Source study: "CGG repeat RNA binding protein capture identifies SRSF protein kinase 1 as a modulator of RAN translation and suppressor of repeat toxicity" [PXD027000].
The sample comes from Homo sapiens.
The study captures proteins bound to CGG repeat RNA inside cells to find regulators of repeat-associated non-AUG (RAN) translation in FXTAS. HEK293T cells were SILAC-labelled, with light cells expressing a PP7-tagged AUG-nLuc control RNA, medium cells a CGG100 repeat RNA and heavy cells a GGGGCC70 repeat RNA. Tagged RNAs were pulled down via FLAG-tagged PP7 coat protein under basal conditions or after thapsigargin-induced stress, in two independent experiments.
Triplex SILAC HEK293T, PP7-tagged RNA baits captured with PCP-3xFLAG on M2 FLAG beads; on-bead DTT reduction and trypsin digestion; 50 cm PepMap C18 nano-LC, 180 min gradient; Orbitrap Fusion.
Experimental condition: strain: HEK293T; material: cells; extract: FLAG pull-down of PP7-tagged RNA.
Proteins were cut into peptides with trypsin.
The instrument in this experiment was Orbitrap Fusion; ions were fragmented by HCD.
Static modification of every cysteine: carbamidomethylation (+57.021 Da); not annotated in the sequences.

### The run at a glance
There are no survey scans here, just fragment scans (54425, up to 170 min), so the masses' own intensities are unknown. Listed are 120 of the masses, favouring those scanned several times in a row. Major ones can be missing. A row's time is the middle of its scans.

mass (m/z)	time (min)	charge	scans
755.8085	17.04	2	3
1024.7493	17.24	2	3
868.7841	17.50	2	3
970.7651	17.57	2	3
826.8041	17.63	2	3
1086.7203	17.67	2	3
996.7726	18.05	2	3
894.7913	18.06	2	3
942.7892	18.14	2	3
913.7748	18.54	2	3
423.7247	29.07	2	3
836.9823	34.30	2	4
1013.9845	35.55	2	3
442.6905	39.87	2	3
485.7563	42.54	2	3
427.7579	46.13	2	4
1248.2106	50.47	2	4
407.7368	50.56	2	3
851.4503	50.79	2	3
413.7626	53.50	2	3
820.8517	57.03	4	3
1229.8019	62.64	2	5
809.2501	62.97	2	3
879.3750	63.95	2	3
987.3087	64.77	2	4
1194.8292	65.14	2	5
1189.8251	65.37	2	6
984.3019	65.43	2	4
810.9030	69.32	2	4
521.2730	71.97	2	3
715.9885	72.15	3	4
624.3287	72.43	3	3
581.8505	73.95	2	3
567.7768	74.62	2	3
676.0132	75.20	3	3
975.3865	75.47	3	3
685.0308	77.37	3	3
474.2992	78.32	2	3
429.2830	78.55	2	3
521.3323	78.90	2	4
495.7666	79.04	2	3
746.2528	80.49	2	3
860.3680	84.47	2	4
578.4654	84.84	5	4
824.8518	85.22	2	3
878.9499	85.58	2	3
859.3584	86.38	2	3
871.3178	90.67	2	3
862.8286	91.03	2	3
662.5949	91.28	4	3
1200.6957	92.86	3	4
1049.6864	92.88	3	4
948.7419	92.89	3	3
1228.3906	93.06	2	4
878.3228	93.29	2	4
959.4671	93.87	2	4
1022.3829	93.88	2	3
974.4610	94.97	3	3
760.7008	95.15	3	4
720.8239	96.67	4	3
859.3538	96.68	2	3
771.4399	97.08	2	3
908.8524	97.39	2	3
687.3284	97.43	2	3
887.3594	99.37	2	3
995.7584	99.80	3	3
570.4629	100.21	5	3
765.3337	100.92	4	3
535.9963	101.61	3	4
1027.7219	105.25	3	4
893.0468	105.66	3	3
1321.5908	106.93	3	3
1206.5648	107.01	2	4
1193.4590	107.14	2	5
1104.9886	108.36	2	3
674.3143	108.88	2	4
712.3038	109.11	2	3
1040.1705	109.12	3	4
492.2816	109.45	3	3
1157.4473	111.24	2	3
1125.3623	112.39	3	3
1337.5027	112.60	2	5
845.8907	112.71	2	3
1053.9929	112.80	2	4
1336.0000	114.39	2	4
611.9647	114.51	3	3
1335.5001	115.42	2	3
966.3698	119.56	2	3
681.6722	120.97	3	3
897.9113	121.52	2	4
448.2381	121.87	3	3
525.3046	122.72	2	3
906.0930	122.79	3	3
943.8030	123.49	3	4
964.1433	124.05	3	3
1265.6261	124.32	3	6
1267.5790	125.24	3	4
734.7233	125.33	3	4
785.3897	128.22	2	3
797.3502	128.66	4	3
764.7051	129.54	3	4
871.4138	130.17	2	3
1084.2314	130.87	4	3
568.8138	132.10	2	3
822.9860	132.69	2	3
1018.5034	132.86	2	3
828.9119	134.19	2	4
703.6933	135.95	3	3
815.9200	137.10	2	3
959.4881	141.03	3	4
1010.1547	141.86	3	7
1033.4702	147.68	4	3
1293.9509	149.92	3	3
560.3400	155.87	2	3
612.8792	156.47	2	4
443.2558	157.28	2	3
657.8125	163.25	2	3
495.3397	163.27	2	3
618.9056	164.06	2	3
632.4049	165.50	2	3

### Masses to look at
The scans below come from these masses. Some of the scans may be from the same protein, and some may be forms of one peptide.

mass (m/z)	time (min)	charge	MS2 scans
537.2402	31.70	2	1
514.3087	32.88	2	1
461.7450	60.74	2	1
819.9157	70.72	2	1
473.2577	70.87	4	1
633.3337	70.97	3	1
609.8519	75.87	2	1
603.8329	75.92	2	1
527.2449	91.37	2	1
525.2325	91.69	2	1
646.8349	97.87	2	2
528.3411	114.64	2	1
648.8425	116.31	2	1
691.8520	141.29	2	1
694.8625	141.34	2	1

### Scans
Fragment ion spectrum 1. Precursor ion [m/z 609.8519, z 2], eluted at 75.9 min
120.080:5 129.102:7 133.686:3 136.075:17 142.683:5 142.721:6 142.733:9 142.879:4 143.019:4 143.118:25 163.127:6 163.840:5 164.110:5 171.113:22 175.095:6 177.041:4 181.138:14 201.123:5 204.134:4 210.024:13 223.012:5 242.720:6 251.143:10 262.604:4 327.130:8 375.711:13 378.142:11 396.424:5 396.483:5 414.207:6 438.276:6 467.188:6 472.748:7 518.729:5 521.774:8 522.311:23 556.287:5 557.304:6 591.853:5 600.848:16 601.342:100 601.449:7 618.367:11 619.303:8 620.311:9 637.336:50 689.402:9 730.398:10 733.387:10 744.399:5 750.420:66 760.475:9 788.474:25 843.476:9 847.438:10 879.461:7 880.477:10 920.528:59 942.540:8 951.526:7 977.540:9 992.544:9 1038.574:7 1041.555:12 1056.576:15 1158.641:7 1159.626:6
Annotated peaks:
136.075: imm. Y
163.127: y1-H2O
164.110: y1-NH3
181.138: y1
251.143: y2-NH3
414.207: y3-NH3
600.848: precursor-H2O²⁺
601.342: y5
618.367: b5
689.402: b6
760.475: a7
788.474: b7
843.476: y7
942.540: y8
951.526: b8
1038.574: b9
1056.576: y9
Likeliest peptide: R[+6.0201]NVIEAVYSR[+6.0201] (prob. 0.99)

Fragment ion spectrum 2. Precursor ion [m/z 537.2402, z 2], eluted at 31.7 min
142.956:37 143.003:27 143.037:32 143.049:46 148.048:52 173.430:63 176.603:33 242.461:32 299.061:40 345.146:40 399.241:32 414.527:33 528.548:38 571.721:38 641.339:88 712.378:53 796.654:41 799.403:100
Annotated peaks:
641.339: y6
712.378: y7
799.403: y8
Likeliest peptide: NCSASTSQGR[+6.0201] (prob. 0.80)

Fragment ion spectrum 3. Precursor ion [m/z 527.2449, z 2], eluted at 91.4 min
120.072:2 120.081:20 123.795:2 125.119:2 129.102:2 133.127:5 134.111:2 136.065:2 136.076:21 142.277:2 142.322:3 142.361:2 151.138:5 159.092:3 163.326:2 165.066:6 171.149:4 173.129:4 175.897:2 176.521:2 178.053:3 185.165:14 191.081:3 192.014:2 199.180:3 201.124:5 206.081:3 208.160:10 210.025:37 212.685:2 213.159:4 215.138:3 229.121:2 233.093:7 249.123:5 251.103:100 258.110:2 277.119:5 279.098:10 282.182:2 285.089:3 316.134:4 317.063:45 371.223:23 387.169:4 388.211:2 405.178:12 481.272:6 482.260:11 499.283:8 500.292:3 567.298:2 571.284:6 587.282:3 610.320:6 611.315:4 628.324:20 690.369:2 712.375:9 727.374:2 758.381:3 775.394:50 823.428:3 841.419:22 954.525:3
Annotated peaks:
120.081: imm. F
133.127: y1-H2O
134.111: y1-NH3
136.076: imm. Y
151.138: y1
208.160: y2
249.123: int(FE-CO)
251.103: a2
258.110: int(EQ)
277.119: int(FE)
279.098: b2
371.223: y3
387.169: int(FEQ-H2O)
405.178: int(FEQ)
481.272: y4-H2O
482.260: y4-NH3
499.283: y4
610.320: y5-H2O
628.324: y5
775.394: y6
Likeliest peptide: DYFEQYGK[+4.0251] (prob. 0.99)

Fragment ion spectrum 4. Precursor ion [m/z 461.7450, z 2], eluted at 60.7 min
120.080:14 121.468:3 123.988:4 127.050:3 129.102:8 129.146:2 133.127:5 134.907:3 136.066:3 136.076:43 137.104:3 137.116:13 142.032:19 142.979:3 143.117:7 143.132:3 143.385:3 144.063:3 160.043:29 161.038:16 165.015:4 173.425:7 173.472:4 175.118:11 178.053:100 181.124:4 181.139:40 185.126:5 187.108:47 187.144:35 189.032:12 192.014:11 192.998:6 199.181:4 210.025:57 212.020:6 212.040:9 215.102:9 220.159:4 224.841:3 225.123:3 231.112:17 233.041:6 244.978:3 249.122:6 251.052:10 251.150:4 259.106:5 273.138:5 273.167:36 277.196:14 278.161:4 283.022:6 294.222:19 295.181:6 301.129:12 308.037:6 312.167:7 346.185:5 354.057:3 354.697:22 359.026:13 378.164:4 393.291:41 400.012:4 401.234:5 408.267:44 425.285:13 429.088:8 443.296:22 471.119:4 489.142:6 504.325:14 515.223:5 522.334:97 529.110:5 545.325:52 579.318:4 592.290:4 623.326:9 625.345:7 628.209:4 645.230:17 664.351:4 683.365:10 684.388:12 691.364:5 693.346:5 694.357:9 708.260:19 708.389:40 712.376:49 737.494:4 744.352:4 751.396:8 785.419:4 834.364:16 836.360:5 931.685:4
Annotated peaks:
136.076: imm. Y
181.139: y1
187.108: a2
215.102: b2
273.167: y4²⁺
295.181: y2
346.185: y5-NH3²⁺
354.697: y5²⁺
378.164: b3
408.267: y3
515.223: b4
545.325: y4
691.364: y5-NH3
708.389: y5
Likeliest peptide: DVYHLNR[+6.0201] (prob. 0.98)

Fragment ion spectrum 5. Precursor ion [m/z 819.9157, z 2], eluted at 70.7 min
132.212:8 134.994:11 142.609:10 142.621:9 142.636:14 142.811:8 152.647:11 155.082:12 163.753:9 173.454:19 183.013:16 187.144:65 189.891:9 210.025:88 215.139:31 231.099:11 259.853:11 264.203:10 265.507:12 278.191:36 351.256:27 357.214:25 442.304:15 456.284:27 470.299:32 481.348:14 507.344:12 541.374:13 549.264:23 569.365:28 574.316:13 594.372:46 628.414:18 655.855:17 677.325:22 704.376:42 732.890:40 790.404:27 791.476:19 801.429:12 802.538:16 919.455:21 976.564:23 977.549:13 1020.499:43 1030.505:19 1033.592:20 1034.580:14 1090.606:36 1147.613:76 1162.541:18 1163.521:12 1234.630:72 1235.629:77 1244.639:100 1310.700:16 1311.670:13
Annotated peaks:
278.191: y2
481.348: y4
574.316: y11²⁺
628.414: y5
655.855: y12²⁺
704.376: y13²⁺
732.890: y14²⁺
791.476: y6
976.564: y8
1033.592: y9
1090.606: y10
1147.613: y11
1310.700: y12
Likeliest peptide: SSGPYGGGGQYFAK[+4.0251]PR[+6.0201] (prob. 0.99)

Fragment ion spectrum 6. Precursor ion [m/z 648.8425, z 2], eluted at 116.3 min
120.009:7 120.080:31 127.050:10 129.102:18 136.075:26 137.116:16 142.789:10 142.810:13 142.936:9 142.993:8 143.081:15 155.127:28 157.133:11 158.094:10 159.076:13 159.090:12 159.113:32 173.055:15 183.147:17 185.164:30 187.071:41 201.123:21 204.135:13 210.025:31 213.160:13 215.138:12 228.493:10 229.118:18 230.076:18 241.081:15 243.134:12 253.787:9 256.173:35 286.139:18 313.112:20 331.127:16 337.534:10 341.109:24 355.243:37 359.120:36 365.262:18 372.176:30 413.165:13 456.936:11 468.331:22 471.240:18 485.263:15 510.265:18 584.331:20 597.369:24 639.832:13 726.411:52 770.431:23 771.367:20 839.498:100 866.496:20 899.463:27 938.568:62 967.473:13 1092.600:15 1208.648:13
Annotated peaks:
137.116: y1-H2O
155.127: y1
173.055: b2
230.076: b3
256.173: y2
286.139: int(GEV)
331.127: a4
341.109: b4-H2O
355.243: y3
359.120: b4
372.176: int(LEE)
468.331: y4
485.263: int(LEEI)
597.369: y5
639.832: precursor-H2O²⁺
726.411: y6
839.498: y7
938.568: y8
Likeliest peptide: GDGEVLEEIVTK[+8.0142] (prob. 0.99)

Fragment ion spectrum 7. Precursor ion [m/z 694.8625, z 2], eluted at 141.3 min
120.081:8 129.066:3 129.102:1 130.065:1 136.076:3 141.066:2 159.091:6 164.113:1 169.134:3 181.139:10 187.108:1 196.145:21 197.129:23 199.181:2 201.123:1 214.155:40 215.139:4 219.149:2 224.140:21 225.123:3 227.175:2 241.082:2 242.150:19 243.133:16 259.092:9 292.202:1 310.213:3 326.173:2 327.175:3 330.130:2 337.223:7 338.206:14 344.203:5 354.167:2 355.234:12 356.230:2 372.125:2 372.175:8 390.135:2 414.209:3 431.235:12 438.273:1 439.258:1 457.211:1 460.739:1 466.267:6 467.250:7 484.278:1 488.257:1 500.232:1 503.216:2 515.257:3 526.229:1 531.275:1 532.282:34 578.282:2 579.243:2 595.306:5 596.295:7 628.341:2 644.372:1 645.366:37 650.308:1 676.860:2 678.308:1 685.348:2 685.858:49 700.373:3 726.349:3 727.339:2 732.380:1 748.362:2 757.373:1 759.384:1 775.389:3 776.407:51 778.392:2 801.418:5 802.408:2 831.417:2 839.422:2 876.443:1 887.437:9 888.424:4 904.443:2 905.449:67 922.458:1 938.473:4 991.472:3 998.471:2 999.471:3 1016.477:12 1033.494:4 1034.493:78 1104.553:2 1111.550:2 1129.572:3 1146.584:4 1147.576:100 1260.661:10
Annotated peaks:
136.076: imm. Y
164.113: y1-NH3
181.139: y1
197.129: int(LT-H2O)
199.181: int(LL-CO)
214.155: a2
215.139: int(LT)
224.140: b2-H2O
225.123: b2-NH3
227.175: int(LL)
241.082: int(EE-H2O)
242.150: b2
243.133: int(LE)
259.092: int(EE)
327.175: y2-NH3
337.223: b3-H2O
338.206: b3-NH3
344.203: y2
354.167: int(LEE-H2O)
355.234: b3
372.125: int(EEM-H2O)
372.175: int(LEE)
390.135: int(EEM)
414.209: y3-NH3
431.235: y3
466.267: b4-H2O
467.250: b4-NH3
484.278: b4
503.216: int(LEEM)
515.257: y4-NH3
532.282: y4
595.306: b5-H2O
596.295: b5-NH3
628.341: y5-NH3
645.366: y5
685.858: precursor-H2O²⁺
726.349: b6-H2O
727.339: b6-NH3
759.384: y6-NH3
776.407: y6
887.437: y7-H2O
888.424: y7-NH3
905.449: y7
1016.477: y8-H2O
1034.493: y8
1129.572: y9-H2O
1147.576: y9
1260.661: y10
Likeliest peptide: QLLEEMLTSYR[+6.0201] (prob. 0.99)

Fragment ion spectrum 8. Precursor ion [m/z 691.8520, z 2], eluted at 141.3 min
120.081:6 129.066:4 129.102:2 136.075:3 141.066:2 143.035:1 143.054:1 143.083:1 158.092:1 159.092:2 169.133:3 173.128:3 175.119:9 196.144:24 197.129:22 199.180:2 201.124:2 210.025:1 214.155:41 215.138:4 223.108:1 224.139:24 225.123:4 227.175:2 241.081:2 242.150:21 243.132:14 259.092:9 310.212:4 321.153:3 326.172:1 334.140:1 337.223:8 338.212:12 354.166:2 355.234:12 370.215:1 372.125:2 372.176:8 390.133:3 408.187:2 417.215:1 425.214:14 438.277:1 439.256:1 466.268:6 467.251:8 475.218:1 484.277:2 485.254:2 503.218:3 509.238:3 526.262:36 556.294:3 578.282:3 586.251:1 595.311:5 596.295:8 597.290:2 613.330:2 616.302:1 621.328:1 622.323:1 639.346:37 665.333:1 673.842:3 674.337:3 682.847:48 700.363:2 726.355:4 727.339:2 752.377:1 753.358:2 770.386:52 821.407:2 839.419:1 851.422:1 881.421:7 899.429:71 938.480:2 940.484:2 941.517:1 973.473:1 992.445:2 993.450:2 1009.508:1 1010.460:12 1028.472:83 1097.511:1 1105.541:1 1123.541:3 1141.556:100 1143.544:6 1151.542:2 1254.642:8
Against scan 7, this peptide measures about 6.02 Da lighter. Shared peaks include that scan's b2, b3 and b4. Shifted by that mass: scan 7's y1 to 175.119, y3 to 425.214, y4 to 526.262, y5 to 639.346, y6 to 770.386.
Annotated peaks:
136.075: imm. Y
158.092: y1-NH3
175.119: y1
197.129: int(LT-H2O)
199.180: int(LL-CO)
214.155: a2
215.138: int(LT)
224.139: b2-H2O
225.123: b2-NH3
227.175: int(LL)
241.081: int(EE-H2O)
242.150: b2
243.132: int(LE)
259.092: int(EE)
321.153: y2-NH3
337.223: b3-H2O
338.212: b3-NH3
354.166: int(LEE-H2O)
355.234: b3
372.125: int(EEM-H2O)
372.176: int(LEE)
390.133: int(EEM)
408.187: y3-NH3
425.214: y3
466.268: b4-H2O
467.251: b4-NH3
484.277: b4
503.218: int(LEEM)
509.238: y4-NH3
526.262: y4
595.311: b5-H2O
596.295: b5-NH3
622.323: y5-NH3
639.346: y5
682.847: precursor-H2O²⁺
726.355: b6-H2O
727.339: b6-NH3
752.377: y6-H2O
753.358: y6-NH3
770.386: y6
881.421: y7-H2O
899.429: y7
940.484: b8-H2O
1010.460: y8-H2O
1028.472: y8
1123.541: y9-H2O
1141.556: y9
1254.642: y10
Likeliest peptide: QLLEEMLTSYR (prob. 0.99)

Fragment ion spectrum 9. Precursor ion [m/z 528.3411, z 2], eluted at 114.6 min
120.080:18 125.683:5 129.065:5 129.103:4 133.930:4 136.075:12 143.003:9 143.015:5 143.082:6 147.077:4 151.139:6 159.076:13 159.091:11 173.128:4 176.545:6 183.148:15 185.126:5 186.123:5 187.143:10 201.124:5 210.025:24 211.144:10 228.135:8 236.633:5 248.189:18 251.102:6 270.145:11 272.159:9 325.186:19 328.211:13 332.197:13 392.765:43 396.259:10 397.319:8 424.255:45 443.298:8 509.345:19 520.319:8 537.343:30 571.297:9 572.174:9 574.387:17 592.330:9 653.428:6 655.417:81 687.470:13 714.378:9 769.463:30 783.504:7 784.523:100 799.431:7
Annotated peaks:
151.139: y1
159.076: b2
248.189: y2
272.159: b3
325.186: int(PLN)
392.765: y7²⁺
424.255: int(PLNV)
537.343: int(PLNVL)
574.387: y5
687.470: y6
784.523: y7
Likeliest peptide: TGIPLNVLPK[+4.0251] (prob. 0.99)

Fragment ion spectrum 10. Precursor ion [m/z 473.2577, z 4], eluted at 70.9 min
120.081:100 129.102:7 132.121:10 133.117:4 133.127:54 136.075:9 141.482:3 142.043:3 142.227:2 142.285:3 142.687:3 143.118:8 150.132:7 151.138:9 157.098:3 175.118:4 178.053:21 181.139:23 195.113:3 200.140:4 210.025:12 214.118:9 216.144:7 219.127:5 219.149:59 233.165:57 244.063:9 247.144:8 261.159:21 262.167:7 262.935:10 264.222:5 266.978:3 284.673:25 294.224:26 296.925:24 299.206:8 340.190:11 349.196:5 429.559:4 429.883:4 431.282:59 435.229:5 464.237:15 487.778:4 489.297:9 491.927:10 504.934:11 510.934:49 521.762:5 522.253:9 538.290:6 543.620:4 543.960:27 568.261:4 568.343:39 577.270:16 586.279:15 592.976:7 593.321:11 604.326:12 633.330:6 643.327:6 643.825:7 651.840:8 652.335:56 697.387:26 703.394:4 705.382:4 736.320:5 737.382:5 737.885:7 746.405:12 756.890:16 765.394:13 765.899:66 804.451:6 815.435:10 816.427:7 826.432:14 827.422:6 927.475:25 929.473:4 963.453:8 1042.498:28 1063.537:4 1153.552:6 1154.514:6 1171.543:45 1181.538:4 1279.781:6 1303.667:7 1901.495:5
Annotated peaks:
120.081: imm. F
129.102: int(VG-CO)
157.098: int(VG)
181.139: y1
214.118: int(VGG)
216.144: y3²⁺
219.149: int(FV-CO)
233.165: a2
247.144: int(FV)
261.159: b2
284.673: y4²⁺
294.224: y2
340.190: y5-H2O²⁺
349.196: y5²⁺
431.282: y3
435.229: y10³⁺
464.237: y7²⁺
491.927: y12³⁺
510.934: y13³⁺
521.762: y8²⁺
543.960: y14³⁺
568.343: y4
577.270: y9-H2O²⁺
586.279: y9²⁺
592.976: y15³⁺
643.327: y10-H2O²⁺
643.825: y10-NH3²⁺
652.335: y10²⁺
697.387: y5
737.382: y12²⁺
737.885: y12²⁺ isotope
756.890: y13-H2O²⁺
765.899: y13²⁺
815.435: y14²⁺
826.432: y6
927.475: y7
1042.498: y8
1153.552: y9-H2O
1154.514: y9-NH3
1171.543: y9
1303.667: y10
Likeliest peptide: IFVGGIK[+4.0251]EDTEEHHLR[+6.0201] (prob. 0.75); LFVGGIK[+4.0251]EDTEEHHLR[+6.0201] (prob. 0.25)
The sequence fits with Ile and with Leu.

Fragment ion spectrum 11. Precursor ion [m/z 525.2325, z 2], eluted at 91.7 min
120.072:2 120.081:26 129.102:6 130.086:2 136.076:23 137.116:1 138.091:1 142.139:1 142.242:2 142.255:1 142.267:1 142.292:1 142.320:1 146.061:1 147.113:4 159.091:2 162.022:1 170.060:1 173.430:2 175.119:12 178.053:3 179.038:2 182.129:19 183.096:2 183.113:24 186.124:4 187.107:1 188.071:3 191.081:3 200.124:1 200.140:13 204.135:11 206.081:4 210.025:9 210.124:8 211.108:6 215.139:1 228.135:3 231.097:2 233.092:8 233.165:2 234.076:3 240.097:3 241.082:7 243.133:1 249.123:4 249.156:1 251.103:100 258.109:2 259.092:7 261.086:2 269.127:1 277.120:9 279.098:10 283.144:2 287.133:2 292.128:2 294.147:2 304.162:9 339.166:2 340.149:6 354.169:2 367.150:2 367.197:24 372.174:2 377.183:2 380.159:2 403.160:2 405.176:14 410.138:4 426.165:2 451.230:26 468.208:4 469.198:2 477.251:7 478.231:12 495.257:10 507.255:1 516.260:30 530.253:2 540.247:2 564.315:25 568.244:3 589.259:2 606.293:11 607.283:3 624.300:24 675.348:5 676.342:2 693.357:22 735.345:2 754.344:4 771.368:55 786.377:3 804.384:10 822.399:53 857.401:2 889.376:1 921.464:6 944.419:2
Relative to scan 3, this peptide measures about 4.02 Da lighter. Shared peaks include that scan's b2. Shifted by that mass: scan 3's y1 to 147.113, y2 to 204.135, y3 to 367.197, y4 to 495.257, y5 to 624.300.
Annotated peaks:
120.081: imm. F
129.102: y1-H2O
130.086: y1-NH3
136.076: imm. Y
147.113: y1
186.124: y2-H2O
187.107: y2-NH3
204.135: y2
240.097: int(EQ-H2O)
249.123: int(FE-CO)
251.103: a2
258.109: int(EQ)
261.086: b2-H2O
277.120: int(FE)
279.098: b2
292.128: int(QY)
367.197: y3
377.183: y6-H2O²⁺
405.176: int(FEQ)
426.165: b3
478.231: y4-NH3
495.257: y4
568.244: int(YFEQ)
606.293: y5-H2O
624.300: y5
754.344: y6-NH3
771.368: y6
Likeliest peptide: DYFEQYGK (prob. 0.99)
Likely co-fragmented peptide: QVEELFER (2+), giving y1 175.119, b2 228.135, y2 304.162, y3 451.230, y4 564.315, y5 693.357, y6 822.399, y7 921.464

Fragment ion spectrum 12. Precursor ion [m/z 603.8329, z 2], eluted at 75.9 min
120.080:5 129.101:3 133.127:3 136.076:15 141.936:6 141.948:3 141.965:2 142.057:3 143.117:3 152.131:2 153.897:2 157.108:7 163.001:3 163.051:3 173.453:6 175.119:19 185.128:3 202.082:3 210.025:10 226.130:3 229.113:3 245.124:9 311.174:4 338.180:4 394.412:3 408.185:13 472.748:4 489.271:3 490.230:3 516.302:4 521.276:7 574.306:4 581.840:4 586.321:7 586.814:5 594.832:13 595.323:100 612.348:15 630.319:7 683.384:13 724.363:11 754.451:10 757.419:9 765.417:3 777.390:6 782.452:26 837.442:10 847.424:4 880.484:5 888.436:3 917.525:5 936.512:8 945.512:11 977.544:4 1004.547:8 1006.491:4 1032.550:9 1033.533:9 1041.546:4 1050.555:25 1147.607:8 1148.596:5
Annotated peaks:
136.076: imm. Y
157.108: y1-H2O
175.119: y1
245.124: y2-NH3
408.185: y3-NH3
594.832: precursor-H2O²⁺
595.323: y5
612.348: b5
683.384: b6
724.363: y6
765.417: b7-NH3
782.452: b7
837.442: y7
917.525: a8
936.512: y8
945.512: b8
1004.547: a9
1032.550: b9
1033.533: y9-NH3
1050.555: y9
Likeliest peptide: RNVIEAVYSR (prob. 0.99)

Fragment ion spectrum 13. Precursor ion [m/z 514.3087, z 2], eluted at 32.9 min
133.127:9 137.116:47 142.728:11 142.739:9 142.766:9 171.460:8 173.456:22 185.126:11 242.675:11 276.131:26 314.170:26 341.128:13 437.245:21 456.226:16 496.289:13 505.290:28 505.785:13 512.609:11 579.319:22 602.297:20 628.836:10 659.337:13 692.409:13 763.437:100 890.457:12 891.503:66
Annotated peaks:
185.126: y1
314.170: y2
437.245: y7-H2O²⁺
579.319: y4
692.409: y5
763.437: y6
891.503: y7
Likeliest peptide: K[+8.0142]QAIK[+8.0142]EER[+10.0083] (prob. 0.99)

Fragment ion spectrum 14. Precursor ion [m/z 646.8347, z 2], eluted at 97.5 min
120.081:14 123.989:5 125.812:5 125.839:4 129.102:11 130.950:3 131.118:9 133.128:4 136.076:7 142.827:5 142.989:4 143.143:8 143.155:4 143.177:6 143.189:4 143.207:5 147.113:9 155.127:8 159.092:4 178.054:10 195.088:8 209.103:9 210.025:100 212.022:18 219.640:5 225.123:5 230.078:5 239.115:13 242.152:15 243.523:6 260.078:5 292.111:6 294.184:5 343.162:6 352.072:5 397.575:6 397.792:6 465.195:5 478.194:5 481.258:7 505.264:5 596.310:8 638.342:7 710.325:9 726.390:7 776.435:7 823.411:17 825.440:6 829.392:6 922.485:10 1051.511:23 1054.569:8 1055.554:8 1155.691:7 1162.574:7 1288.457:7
Annotated peaks:
136.076: imm. Y
155.127: y1
225.123: b2-NH3
242.152: b2
481.258: y3
710.325: y5
823.411: y6
922.485: y7
1051.511: y8
Likeliest peptide: LQEVLNDYYK[+8.0142] (prob. 0.99)

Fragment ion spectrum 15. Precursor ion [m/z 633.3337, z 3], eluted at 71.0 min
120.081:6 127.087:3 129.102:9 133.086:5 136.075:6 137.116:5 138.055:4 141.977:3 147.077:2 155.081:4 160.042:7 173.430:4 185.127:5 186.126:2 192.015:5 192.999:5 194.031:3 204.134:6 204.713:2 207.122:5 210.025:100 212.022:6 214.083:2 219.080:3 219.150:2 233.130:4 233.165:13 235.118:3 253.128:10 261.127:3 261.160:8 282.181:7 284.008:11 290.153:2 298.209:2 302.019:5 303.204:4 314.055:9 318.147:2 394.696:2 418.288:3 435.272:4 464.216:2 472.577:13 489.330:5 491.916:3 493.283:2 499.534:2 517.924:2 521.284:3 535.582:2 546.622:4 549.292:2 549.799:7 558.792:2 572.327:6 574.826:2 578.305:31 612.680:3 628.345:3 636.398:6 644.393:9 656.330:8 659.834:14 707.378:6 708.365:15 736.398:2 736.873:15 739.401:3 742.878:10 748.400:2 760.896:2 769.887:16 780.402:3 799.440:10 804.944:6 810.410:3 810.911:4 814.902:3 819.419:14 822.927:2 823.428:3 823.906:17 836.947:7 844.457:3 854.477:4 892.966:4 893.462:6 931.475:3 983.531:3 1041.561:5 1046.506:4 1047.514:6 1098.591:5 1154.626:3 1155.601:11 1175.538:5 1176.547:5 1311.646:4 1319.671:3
Annotated peaks:
120.081: imm. F
185.127: y1
233.165: a2
261.160: b2
298.209: y2
435.272: y3
546.622: y14³⁺
572.327: y4
656.330: y10²⁺
760.896: y13-H2O²⁺
769.887: y13²⁺
810.410: y14-H2O²⁺
810.911: y14-NH3²⁺
819.419: y14²⁺
892.966: y15²⁺
893.462: y15²⁺ isotope
931.475: y7
1046.506: y8
1047.514: y8 isotope
1175.538: y9
1176.547: y9 isotope
1311.646: y10
Likeliest peptide: IFVGGIK[+8.0142]EDTEEHHLR[+10.0083] (prob. 0.75); LFVGGIK[+8.0142]EDTEEHHLR[+10.0083] (prob. 0.25)
The sequence fits with Ile and with Leu.

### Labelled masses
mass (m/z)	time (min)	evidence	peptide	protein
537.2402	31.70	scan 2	NCSASTSQGR[+6.0201] (uncertain)	ARL6IP4, if the peptide is right
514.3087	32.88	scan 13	K[+8.0142]QAIK[+8.0142]EER[+10.0083]	LTV1
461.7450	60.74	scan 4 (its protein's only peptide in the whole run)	DVYHLNR[+6.0201]	MAZ (or a close relative) (rests on one peptide)
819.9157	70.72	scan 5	SSGPYGGGGQYFAK[+4.0251]PR[+6.0201]	HNRNPA1
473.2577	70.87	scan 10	IFVGGIK[+4.0251]EDTEEHHLR[+6.0201] (I or L uncertain)	HNRNPA1 (or a close relative)
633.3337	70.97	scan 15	IFVGGIK[+8.0142]EDTEEHHLR[+10.0083] (I or L uncertain)	HNRNPA1 (or a close relative)
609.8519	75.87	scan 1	R[+6.0201]NVIEAVYSR[+6.0201]	PPM1B
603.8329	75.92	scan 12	RNVIEAVYSR	PPM1B
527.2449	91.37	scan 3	DYFEQYGK[+4.0251]	HNRNPA1 (or a close relative)
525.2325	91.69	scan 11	DYFEQYGK	HNRNPA1 (or a close relative)
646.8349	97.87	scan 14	LQEVLNDYYK[+8.0142]	LTV1
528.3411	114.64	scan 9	TGIPLNVLPK[+4.0251]	LTV1
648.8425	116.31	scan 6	GDGEVLEEIVTK[+8.0142]	ARL6IP4
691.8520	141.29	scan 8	QLLEEMLTSYR	PPM1B
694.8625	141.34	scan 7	QLLEEMLTSYR[+6.0201]	PPM1B

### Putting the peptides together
- Scans 1, 7, 8 and 12: 2 peptides of Protein phosphatase 1B (PPM1B, O75688). These scans cover residues 360-369 and 409-419 of its 479 residues.
- Scans 3, 5, 10, 11 and 15: 3 peptides of Heterogeneous nuclear ribonucleoprotein A1 (HNRNPA1, P09651). These scans cover residues 107-130 and 337-352 of its 372 residues. 2 of the peptides could also come from a close relative.
- Scans 9, 13 and 14: 3 peptides of Protein LTV1 homolog (LTV1, Q96GA3). These scans cover residues 294-303, 382-391 and 431-438 of its 475 residues.